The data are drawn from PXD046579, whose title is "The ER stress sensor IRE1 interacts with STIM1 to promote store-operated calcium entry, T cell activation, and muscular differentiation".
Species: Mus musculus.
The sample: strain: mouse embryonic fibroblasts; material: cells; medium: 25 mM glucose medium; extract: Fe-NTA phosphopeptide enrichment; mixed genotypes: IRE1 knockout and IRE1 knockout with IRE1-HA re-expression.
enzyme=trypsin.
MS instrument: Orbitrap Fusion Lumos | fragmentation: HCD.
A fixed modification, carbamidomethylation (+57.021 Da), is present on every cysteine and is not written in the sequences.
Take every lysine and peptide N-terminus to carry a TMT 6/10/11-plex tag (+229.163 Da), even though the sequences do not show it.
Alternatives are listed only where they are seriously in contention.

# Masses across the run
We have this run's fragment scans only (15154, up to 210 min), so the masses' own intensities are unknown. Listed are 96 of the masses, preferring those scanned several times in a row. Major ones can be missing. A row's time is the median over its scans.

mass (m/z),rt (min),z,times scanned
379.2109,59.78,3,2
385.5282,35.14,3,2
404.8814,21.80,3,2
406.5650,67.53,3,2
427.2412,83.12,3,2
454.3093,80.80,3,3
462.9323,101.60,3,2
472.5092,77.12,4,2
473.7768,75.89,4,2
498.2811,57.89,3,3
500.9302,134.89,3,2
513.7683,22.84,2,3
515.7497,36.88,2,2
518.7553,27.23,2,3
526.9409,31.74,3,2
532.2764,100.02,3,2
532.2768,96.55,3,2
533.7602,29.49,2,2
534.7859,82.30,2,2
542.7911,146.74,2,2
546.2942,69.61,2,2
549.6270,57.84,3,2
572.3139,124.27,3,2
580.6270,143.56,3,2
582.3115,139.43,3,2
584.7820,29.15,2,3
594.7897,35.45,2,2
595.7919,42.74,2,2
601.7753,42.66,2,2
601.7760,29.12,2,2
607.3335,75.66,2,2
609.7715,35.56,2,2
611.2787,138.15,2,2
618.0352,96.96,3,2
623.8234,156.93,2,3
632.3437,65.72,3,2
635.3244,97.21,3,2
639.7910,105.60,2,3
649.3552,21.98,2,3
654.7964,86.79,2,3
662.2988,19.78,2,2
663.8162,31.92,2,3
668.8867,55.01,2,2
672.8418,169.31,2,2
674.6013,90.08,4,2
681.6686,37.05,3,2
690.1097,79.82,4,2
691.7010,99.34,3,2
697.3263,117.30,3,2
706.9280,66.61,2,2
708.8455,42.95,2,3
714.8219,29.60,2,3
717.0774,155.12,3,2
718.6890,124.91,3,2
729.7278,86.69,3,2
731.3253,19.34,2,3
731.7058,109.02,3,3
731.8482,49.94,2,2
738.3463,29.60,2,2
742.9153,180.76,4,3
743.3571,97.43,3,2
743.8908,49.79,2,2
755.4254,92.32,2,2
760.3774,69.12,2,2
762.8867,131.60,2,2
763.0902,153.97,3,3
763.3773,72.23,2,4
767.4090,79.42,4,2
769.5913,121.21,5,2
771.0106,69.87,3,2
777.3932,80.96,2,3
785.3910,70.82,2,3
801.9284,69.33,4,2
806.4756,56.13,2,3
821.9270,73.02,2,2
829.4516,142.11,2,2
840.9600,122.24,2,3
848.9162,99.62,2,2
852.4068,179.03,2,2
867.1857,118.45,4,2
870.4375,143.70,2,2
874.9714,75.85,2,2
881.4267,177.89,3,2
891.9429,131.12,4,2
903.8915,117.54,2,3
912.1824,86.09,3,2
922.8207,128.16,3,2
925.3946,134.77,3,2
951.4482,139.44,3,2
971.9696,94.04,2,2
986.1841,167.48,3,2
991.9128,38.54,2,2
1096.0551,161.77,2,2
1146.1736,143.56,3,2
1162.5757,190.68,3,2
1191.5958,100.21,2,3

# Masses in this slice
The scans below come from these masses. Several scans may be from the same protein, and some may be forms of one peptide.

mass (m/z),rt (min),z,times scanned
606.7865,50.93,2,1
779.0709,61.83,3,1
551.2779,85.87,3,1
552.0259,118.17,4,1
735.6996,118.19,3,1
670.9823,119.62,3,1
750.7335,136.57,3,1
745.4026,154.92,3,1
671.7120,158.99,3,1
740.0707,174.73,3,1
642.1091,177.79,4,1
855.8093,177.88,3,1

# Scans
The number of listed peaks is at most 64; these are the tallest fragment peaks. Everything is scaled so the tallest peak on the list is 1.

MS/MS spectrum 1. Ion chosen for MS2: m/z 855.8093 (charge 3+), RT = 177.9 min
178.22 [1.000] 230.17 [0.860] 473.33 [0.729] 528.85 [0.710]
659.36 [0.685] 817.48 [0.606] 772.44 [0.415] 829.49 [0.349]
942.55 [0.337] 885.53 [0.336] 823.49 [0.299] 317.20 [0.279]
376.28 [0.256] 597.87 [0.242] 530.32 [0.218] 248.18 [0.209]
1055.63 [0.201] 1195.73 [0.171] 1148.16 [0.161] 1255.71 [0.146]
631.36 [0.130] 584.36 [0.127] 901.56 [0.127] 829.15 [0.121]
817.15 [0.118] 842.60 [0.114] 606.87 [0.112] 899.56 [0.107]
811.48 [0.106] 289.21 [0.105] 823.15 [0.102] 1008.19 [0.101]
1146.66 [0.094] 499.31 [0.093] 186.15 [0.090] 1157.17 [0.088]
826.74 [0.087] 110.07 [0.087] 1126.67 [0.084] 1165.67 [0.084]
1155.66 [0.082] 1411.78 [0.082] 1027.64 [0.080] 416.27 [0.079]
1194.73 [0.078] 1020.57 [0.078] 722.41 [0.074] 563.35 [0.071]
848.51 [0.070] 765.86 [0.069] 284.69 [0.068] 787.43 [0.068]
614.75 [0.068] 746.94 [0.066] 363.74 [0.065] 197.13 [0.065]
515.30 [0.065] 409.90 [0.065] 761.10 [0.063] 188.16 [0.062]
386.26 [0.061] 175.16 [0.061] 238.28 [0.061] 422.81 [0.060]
Likeliest peptide: SVNEILGLAESS(+79.97)PKEPK
Assignment confidence: highly likely, 95%
Fragment ions:
y1 376.28
y2 473.33
y5²⁺ 528.85
b1 317.20
b2 416.27
b3 530.32
b4 659.36
b5 772.44
b6 885.53
b7 942.55
b8 1055.63
b9 1126.67
b10 1255.71
y3-H2O 584.36
y6-H3PO4²⁺ 563.35
y7-H3PO4²⁺ 606.87
y12-H3PO4²⁺ 848.51
b12-H3PO4 1411.78
a1 289.21
a4 631.36
a8 1027.64
p-H3PO4³⁺ 823.15
cleaved tag 230.17

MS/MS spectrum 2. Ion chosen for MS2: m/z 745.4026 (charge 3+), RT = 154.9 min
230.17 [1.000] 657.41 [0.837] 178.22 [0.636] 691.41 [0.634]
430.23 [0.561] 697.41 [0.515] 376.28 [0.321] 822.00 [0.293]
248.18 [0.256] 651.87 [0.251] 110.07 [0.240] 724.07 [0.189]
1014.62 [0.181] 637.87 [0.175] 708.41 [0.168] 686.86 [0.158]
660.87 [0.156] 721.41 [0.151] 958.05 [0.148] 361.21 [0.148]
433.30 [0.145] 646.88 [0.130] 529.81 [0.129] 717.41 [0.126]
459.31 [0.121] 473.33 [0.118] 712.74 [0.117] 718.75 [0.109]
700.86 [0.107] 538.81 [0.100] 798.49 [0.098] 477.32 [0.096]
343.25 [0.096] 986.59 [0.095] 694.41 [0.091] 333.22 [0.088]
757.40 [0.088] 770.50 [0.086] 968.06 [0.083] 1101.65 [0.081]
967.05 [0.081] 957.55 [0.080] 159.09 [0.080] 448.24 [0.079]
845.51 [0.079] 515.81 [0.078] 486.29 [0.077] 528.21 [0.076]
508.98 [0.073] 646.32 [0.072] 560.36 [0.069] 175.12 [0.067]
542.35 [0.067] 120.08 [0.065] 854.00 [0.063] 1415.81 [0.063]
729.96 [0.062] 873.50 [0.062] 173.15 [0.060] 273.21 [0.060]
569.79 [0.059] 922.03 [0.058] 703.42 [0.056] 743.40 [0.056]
Likeliest peptide: MS(+79.97)PSKSPFLPTM(+15.99)K
Assignment confidence: highly likely, 95%
Fragment ions:
y1 376.28
y4 721.41
y11²⁺ 854.00
b1 361.21
b2 528.21
b8²⁺ 700.86
b9²⁺ 757.40
y2-CH4SO 459.31
y3-CH4SO 560.36
y4-CH4SO 657.41
y5-CH4SO 770.50
y7-CH4SO 1014.62
y8-CH4SO 1101.65
y11-CH4SO²⁺ 822.00
b2-H3PO4 430.23
b5-H3PO4²⁺ 486.29
b6-H3PO4²⁺ 529.81
b6-H2O²⁺ 569.79
b8-H3PO4²⁺ 651.87
b9-H3PO4 1415.81
b9-H3PO4²⁺ 708.41
a1 333.22
p-H3PO4³⁺ 712.74
p-CH4SO³⁺ 724.07
internal PSK 542.35
internal PSKSPF 873.50
imm(F) 120.08
cleaved tag 230.17

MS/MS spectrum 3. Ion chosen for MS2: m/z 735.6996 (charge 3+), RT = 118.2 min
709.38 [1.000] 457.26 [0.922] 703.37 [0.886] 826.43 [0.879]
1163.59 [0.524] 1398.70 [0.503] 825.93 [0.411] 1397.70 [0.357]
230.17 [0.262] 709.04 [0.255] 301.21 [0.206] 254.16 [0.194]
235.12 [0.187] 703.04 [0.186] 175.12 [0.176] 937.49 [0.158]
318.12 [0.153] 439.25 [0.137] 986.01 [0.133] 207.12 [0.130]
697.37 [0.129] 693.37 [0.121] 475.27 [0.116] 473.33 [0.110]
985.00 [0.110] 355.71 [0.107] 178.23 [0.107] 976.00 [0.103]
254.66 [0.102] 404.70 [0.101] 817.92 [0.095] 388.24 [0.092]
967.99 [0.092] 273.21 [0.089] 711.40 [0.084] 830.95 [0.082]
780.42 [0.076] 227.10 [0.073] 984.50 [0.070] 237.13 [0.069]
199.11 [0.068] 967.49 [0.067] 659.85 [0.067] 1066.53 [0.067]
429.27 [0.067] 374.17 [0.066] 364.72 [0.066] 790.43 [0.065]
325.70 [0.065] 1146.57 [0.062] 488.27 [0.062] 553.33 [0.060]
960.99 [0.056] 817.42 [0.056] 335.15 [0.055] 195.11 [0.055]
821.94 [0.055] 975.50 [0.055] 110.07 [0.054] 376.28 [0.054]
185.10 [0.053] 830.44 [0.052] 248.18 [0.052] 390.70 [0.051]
Likeliest peptide: ASS(+79.97)PRPHPEFLQTLCR
Assignment confidence: almost certain, 99%
Fragment ions:
y1 175.12
y2 335.15
y6 790.43
y7 937.49
y8 1066.53
y9 1163.59
y11 1397.70
y13²⁺ 825.93
b1 301.21
b2 388.24
b5²⁺ 404.70
y2-NH3 318.12
y9-NH3 1146.57
y13-NH3²⁺ 817.42
b3-H3PO4 457.26
b5-H3PO4²⁺ 355.71
b13-H3PO4²⁺ 830.44
a1 273.21
p-H3PO4³⁺ 703.04
internal PEF 374.17
internal PRPH 488.27
imm(H) 110.07
cleaved tag 230.17
y13-NH3²⁺ 13C 817.92
b13-H3PO4²⁺ 13C 830.95
y11 13C 1398.70

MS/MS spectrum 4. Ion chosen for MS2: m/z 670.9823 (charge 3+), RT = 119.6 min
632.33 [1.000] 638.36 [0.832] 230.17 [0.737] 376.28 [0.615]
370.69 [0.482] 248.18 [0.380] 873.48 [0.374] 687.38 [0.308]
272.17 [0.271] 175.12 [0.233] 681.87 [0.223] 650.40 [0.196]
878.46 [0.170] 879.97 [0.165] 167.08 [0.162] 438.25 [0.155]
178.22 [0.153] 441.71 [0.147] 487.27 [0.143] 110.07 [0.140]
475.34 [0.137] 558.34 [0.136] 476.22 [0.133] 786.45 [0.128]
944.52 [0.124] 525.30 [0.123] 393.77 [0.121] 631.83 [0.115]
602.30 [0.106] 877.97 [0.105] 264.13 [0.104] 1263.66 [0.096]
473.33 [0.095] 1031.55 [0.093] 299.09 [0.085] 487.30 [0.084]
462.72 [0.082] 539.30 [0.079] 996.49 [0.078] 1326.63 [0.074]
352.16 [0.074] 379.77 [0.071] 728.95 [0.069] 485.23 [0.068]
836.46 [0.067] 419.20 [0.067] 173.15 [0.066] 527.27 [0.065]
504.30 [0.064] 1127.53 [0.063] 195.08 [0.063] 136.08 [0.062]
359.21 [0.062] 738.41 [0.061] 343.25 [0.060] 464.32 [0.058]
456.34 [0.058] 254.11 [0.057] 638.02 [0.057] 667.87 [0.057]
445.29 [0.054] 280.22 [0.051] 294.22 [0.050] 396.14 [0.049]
Likeliest peptide: EAGDS(+79.97)PNSASVEAALQR
Assignment confidence: almost certain, 99%
Fragment ions:
y1 175.12
y4 487.30
y5 558.34
y6 687.38
y7 786.45
y8 873.48
y9 944.52
y10 1031.55
b1 359.21
b3 487.27
b4 602.30
cleaved tag 230.17

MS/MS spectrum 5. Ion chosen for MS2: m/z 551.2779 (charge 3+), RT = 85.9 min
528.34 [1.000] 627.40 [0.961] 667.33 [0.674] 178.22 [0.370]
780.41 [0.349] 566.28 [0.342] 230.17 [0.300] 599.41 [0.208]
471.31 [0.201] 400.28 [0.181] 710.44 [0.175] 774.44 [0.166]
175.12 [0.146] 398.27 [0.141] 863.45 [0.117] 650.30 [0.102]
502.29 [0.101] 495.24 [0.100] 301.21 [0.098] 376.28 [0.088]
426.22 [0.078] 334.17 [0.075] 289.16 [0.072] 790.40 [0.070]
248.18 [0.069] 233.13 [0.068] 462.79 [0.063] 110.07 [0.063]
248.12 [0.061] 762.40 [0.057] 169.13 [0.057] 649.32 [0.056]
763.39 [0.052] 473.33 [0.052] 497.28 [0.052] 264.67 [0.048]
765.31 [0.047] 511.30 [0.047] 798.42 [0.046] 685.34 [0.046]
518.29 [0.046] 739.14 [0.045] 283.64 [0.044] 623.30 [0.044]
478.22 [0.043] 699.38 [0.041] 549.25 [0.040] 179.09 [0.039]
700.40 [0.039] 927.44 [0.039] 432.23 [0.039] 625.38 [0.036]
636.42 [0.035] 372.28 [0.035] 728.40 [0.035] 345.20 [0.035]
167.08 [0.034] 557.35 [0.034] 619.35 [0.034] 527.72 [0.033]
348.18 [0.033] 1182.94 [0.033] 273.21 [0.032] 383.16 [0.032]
Likeliest peptide: AVAGVM(+15.99)ITAS(+79.97)HNR
Assignment confidence: almost certain, 99%
Fragment ions:
y1 175.12
y2 289.16
y3 426.22
y6 765.31
y6²⁺ 383.16
b1 301.21
b2 400.28
b3 471.31
b4 528.34
b5 627.40
b6 774.44
y4-H3PO4 495.24
y4-H3PO4²⁺ 248.12
y5-H3PO4 566.28
y5-H3PO4²⁺ 283.64
y6-H3PO4 667.33
y6-H3PO4²⁺ 334.17
y7-H3PO4 780.41
y8-H3PO4 927.44
b6-CH4SO 710.44
a1 273.21
a2 372.28
a5 599.41
imm(H) 110.07
cleaved tag 230.17

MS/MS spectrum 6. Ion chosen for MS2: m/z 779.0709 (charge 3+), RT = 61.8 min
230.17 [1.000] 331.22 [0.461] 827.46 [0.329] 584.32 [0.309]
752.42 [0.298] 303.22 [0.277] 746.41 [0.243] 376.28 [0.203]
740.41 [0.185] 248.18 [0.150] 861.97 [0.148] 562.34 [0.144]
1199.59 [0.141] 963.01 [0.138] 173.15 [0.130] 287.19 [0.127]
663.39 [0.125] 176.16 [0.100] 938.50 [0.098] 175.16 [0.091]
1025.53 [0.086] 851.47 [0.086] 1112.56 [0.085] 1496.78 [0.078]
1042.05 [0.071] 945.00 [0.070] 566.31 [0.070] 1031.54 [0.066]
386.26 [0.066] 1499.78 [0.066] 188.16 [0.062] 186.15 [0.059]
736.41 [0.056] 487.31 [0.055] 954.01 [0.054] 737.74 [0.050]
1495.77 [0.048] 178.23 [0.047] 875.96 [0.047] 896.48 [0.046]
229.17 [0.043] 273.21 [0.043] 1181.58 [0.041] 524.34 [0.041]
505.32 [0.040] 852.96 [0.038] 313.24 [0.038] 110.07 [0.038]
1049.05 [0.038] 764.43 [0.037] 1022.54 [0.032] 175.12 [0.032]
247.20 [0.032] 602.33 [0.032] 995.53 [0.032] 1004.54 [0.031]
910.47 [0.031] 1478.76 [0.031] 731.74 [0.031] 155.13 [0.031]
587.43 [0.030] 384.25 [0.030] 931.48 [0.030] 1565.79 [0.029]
Likeliest peptide: TPSS(+79.97)PKSSSSSTTGEK
Assignment confidence: highly likely, 90%
Fragment ions:
y1 376.28
y2 505.32
y3 562.34
y4 663.39
y5 764.43
y6 851.47
y7 938.50
y8 1025.53
y9 1112.56
y10 1199.59
y12²⁺ 827.46
b1 331.22
y10-H2O 1181.58
y13-H3PO4²⁺ 861.97
y15-H3PO4²⁺ 954.01
b4-H3PO4 584.32
b15-H3PO4²⁺ 931.48
a1 303.22
a3 487.31
p-H3PO4³⁺ 746.41
cleaved tag 230.17

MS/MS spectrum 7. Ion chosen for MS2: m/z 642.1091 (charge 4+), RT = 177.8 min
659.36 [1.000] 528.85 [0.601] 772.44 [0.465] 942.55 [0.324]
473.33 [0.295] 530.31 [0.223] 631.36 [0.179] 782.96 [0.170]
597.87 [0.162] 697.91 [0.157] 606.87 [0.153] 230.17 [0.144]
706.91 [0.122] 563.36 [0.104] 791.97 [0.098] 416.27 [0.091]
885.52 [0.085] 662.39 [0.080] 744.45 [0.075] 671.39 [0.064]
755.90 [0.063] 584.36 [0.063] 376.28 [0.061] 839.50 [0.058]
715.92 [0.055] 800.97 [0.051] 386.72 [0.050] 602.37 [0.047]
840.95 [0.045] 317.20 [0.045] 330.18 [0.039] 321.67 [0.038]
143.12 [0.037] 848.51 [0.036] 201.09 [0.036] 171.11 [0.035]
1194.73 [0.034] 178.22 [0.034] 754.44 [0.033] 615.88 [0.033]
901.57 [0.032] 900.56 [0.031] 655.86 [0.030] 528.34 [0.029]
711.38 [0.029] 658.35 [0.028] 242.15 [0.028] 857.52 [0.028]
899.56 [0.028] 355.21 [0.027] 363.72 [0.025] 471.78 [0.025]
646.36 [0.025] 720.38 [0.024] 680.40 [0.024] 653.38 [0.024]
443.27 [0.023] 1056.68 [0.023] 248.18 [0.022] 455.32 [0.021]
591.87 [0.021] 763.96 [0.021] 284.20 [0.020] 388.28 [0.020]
The same neutral mass as scan 1, at another charge and at about the same time. Recurring here: that scan's b3, b4, b5, b6, b7, y1, y2 and y5²⁺.
Likeliest peptide: SVNEILGLAESS(+79.97)PKEPK
Assignment confidence: almost certain, 98%
Fragment ions:
y1 376.28
y2 473.33
y3 602.37
y5 1056.68
y5²⁺ 528.85
y7²⁺ 655.86
y8²⁺ 720.38
y9²⁺ 755.90
y11²⁺ 840.95
b1 317.20
b2 416.27
b3 530.31
b4 659.36
b5 772.44
b6 885.52
b7 942.55
y2-H2O 455.32
y3-H2O 584.36
y6-H3PO4²⁺ 563.36
y7-H3PO4²⁺ 606.87
y8-H3PO4²⁺ 671.39
y8-H2O²⁺ 711.38
y9-H3PO4²⁺ 706.91
y11-H3PO4²⁺ 791.97
y12-H3PO4²⁺ 848.51
a2 388.28
a4 631.36
a5 744.45
internal LG-CO 143.12
internal LG 171.11
internal AE 201.09
internal GLA 242.15
internal ILG 284.20
cleaved tag 230.17

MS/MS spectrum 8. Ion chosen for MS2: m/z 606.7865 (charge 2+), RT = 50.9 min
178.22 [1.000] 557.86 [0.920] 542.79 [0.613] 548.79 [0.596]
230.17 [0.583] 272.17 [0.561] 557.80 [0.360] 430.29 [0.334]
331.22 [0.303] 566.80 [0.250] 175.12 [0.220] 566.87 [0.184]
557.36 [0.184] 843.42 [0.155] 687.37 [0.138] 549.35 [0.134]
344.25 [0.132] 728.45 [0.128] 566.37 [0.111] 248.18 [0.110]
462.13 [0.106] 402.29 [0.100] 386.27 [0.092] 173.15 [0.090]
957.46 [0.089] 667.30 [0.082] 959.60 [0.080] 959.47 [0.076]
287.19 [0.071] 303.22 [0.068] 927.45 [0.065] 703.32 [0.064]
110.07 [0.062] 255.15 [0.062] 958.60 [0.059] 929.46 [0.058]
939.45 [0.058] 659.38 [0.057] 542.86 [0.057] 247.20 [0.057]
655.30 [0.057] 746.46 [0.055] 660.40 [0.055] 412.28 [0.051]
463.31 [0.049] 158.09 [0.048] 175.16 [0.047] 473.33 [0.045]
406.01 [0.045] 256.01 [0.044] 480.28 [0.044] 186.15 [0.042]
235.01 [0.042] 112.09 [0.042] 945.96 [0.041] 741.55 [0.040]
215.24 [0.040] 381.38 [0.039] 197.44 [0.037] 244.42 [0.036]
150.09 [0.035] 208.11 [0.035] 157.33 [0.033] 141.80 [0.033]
Likeliest peptide: TVPCSS(+79.97)PR
Assignment confidence: highly likely, 95%
Fragment ions:
y1 175.12
y2 272.17
b1 331.22
b2 430.29
b4 687.37
y1-NH3 158.09
y2-NH3 255.15
b2-H2O 412.28
b6-H3PO4 843.42
a1 303.22
a2 402.29
p-H3PO4²⁺ 557.80
imm(R-NH3) 112.09
cleaved tag 230.17

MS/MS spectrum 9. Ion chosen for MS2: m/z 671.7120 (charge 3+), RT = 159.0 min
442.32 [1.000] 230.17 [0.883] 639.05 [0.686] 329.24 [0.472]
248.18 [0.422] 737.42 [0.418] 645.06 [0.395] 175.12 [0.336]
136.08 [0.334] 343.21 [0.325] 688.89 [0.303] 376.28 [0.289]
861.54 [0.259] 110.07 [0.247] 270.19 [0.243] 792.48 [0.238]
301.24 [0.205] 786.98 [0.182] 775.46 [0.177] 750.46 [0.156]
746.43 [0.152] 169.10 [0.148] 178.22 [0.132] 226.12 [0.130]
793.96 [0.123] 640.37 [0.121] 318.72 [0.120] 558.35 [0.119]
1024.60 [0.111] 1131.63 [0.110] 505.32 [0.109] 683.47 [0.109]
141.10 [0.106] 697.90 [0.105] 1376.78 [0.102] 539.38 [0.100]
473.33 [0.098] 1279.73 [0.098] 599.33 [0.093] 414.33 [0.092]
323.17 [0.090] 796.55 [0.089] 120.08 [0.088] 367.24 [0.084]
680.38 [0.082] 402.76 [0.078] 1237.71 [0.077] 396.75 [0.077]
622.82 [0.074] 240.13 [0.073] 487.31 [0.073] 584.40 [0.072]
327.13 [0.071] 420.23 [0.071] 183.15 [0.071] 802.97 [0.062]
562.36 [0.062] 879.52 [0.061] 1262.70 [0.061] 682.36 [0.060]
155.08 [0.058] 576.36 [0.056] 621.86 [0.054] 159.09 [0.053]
Likeliest peptide: VLPPPAGYVPIRT(+79.97)PAR
Assignment confidence: almost certain, 99%
Fragment ions:
y1 175.12
y3 343.21
b1 329.24
b2 442.32
b3 539.38
b7 861.54
b8 1024.60
y7-H3PO4 792.48
y7-H3PO4²⁺ 396.75
y12-H3PO4 1279.73
y12-H3PO4²⁺ 640.37
y13-H3PO4 1376.78
y13-H3PO4²⁺ 688.89
y14-H3PO4²⁺ 737.42
y15-H3PO4²⁺ 793.96
b13-H3PO4²⁺ 786.98
a1 301.24
a2 414.33
p-H3PO4³⁺ 639.05
internal PA-CO 141.10
internal PA 169.10
internal PAG 226.12
internal IR 270.19
internal PPAG 323.17
internal PIR 367.24
internal PPPAG 420.23
imm(Y) 136.08
cleaved tag 230.17

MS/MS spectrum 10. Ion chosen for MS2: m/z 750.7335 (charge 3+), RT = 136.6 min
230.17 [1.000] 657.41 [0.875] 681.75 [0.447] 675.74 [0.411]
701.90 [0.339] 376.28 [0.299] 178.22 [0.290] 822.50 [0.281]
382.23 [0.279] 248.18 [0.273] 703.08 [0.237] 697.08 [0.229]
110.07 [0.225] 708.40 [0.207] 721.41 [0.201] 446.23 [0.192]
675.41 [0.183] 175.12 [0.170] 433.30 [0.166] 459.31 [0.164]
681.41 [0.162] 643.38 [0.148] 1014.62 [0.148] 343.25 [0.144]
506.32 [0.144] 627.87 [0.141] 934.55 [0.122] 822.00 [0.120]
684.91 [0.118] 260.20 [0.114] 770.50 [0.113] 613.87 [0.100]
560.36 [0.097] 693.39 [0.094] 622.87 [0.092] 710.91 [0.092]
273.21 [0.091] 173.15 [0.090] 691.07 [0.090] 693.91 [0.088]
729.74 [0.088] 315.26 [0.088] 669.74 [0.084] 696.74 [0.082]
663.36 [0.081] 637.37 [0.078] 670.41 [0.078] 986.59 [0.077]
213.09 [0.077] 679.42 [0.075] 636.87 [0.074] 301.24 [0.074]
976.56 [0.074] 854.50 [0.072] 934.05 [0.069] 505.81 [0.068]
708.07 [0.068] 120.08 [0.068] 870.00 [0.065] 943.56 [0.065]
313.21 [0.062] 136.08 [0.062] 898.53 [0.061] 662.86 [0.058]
Likeliest peptide: M(+15.99)S(+79.97)PSKSPFLPTM(+15.99)K
Assignment confidence: more likely than not, 70%
Next best: M(+15.99)SPSKS(+79.97)PFLPTM(+15.99)K, less likely, 10%; M(+15.99)SPS(+79.97)KSPFLPTM(+15.99)K, less likely, 5%
Fragment ions (first sequence):
y1 376.28
y4 721.41
y2-CH4SO 459.31
y3-CH4SO 560.36
y4-CH4SO 657.41
y5-CH4SO 770.50
y7-CH4SO 1014.62
b2-H3PO4 446.23
imm(F) 120.08
cleaved tag 230.17

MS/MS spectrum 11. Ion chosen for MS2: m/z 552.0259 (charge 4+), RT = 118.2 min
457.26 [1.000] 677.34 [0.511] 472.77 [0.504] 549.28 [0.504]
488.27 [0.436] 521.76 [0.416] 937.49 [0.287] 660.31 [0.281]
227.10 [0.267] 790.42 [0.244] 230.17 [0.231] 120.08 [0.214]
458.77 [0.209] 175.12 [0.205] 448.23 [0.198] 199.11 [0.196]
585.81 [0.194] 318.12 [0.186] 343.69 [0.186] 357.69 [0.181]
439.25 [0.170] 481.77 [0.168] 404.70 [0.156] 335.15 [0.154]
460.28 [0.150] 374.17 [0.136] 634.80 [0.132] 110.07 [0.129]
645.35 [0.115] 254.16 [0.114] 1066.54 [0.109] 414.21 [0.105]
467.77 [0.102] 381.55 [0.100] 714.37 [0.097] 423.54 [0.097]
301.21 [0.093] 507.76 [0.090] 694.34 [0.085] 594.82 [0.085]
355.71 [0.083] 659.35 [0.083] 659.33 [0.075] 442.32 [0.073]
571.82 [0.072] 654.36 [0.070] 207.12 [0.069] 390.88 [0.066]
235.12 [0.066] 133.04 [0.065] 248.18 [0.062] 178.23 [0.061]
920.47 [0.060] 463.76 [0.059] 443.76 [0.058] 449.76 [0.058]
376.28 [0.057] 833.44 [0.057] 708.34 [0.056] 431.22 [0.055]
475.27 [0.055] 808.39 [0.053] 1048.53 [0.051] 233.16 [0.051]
The same neutral mass as scan 3, at another charge and at about the same time. The peaks in common include scan 3's b1, b5²⁺, y1, y2, y6, y7 and y8.
Likeliest peptide: ASS(+79.97)PRPHPEFLQTLCR
Assignment confidence: more likely than not, 80%
Next best: AS(+79.97)SPRPHPEFLQTLCR, less likely, 20%
Fragment ions (first sequence):
y1 175.12
y2 335.15
y3 448.23
y4 549.28
y5 677.34
y6 790.42
y7 937.49
y8 1066.54
b1 301.21
b5 808.39
b5²⁺ 404.70
b7²⁺ 521.76
b9²⁺ 634.80
b9³⁺ 423.54
b10²⁺ 708.34
y2-NH3 318.12
y5-H2O 659.33
y5-NH3 660.31
y7-NH3 920.47
y8-H2O 1048.53
b3-H3PO4 457.26
b5-H3PO4²⁺ 355.71
b7-H3PO4²⁺ 472.77
b9-H3PO4²⁺ 585.81
b10-H3PO4²⁺ 659.35
internal PE-CO 199.11
internal PH-CO 207.12
internal PE 227.10
internal PH 235.12
internal PR 254.16
internal PEF 374.17
internal PRPH 488.27
internal PRPHPE 714.37
imm(H) 110.07
imm(F) 120.08
imm(C(cam)) 133.04
cleaved tag 230.17

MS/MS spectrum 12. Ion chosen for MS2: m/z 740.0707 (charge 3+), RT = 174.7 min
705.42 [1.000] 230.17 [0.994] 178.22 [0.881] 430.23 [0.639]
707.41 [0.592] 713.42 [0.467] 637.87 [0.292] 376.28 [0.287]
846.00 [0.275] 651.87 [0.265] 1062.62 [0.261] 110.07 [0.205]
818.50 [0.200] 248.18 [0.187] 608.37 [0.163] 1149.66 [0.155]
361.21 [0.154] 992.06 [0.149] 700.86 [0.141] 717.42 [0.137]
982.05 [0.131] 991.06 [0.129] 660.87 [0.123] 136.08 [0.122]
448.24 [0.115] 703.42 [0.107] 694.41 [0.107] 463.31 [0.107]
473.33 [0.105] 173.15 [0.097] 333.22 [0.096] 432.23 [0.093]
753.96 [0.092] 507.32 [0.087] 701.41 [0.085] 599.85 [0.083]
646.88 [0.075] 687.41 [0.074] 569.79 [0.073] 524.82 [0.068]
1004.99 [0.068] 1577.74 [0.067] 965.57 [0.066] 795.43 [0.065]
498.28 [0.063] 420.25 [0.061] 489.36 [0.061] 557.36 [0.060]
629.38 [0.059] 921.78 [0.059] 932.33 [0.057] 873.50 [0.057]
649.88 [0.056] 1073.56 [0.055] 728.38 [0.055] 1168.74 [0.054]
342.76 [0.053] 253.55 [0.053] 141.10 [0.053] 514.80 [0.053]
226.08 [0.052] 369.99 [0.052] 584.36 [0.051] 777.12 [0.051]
Compared with scan 2, the neutral mass is about 16.00 Da lighter. The peaks in common include that scan's b1, b8²⁺ and y1. Moved by the same mass, divided by the ion's charge: scan 2's y4 to 705.42, y11²⁺ to 846.00.
Likeliest peptide: MS(+79.97)PSKSPFLPTMK
Assignment confidence: highly likely, 90%
Next best: MSPS(+79.97)KSPFLPTMK, less likely, 10%
Fragment ions (first sequence):
y1 376.28
y2 507.32
y3 608.37
y4 705.42
y5 818.50
y6 965.57
y7 1062.62
y8 1149.66
y9²⁺ 753.96
y11²⁺ 846.00
b1 361.21
b8²⁺ 700.86
y4-H2O 687.41
b2-H3PO4 430.23
b6-H2O²⁺ 569.79
b8-H3PO4²⁺ 651.87
a1 333.22
p-H3PO4³⁺ 707.41
internal PSKS 629.38
internal PSKSPF 873.50
cleaved tag 230.17

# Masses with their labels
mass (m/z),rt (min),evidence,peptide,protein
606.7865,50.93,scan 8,TVPCSS(+79.97)PR,Brat1
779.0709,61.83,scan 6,TPSS(+79.97)PKSSSSSTTGEK,Arid1b
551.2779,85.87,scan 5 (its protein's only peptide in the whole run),AVAGVM(+15.99)ITAS(+79.97)HNR,Pgm2l1 (rests on one peptide)
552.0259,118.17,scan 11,ASS(+79.97)PRPHPEFLQTLCR (site uncertain),Brat1
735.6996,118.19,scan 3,ASS(+79.97)PRPHPEFLQTLCR,Brat1
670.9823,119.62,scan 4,EAGDS(+79.97)PNSASVEAALQR,Brat1
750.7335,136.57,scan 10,M(+15.99)S(+79.97)PSKSPFLPTM(+15.99)K (site uncertain),Arid1b
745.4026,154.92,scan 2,MS(+79.97)PSKSPFLPTM(+15.99)K,Arid1b
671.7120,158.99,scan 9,VLPPPAGYVPIRT(+79.97)PAR,Sf3b1
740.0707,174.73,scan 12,MS(+79.97)PSKSPFLPTMK (site uncertain),Arid1b
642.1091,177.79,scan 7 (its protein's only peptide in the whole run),SVNEILGLAESS(+79.97)PKEPK,Caap1 (rests on one peptide)
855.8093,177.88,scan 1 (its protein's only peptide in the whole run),SVNEILGLAESS(+79.97)PKEPK,Caap1 (rests on one peptide)

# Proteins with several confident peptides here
- Scans 2, 6, 10 and 12: 2 peptides of AT-rich interactive domain-containing protein 1B (Arid1b, E9Q4N7). These scans cover residues 1098-1113 and 1624-1636 of its 2306 residues.
- Scans 3, 4, 8 and 11: 3 peptides of Integrator complex assembly factor BRAT1 (Brat1, Q8C3R1). These scans cover residues 683-698 and 731-755 of its 822 residues.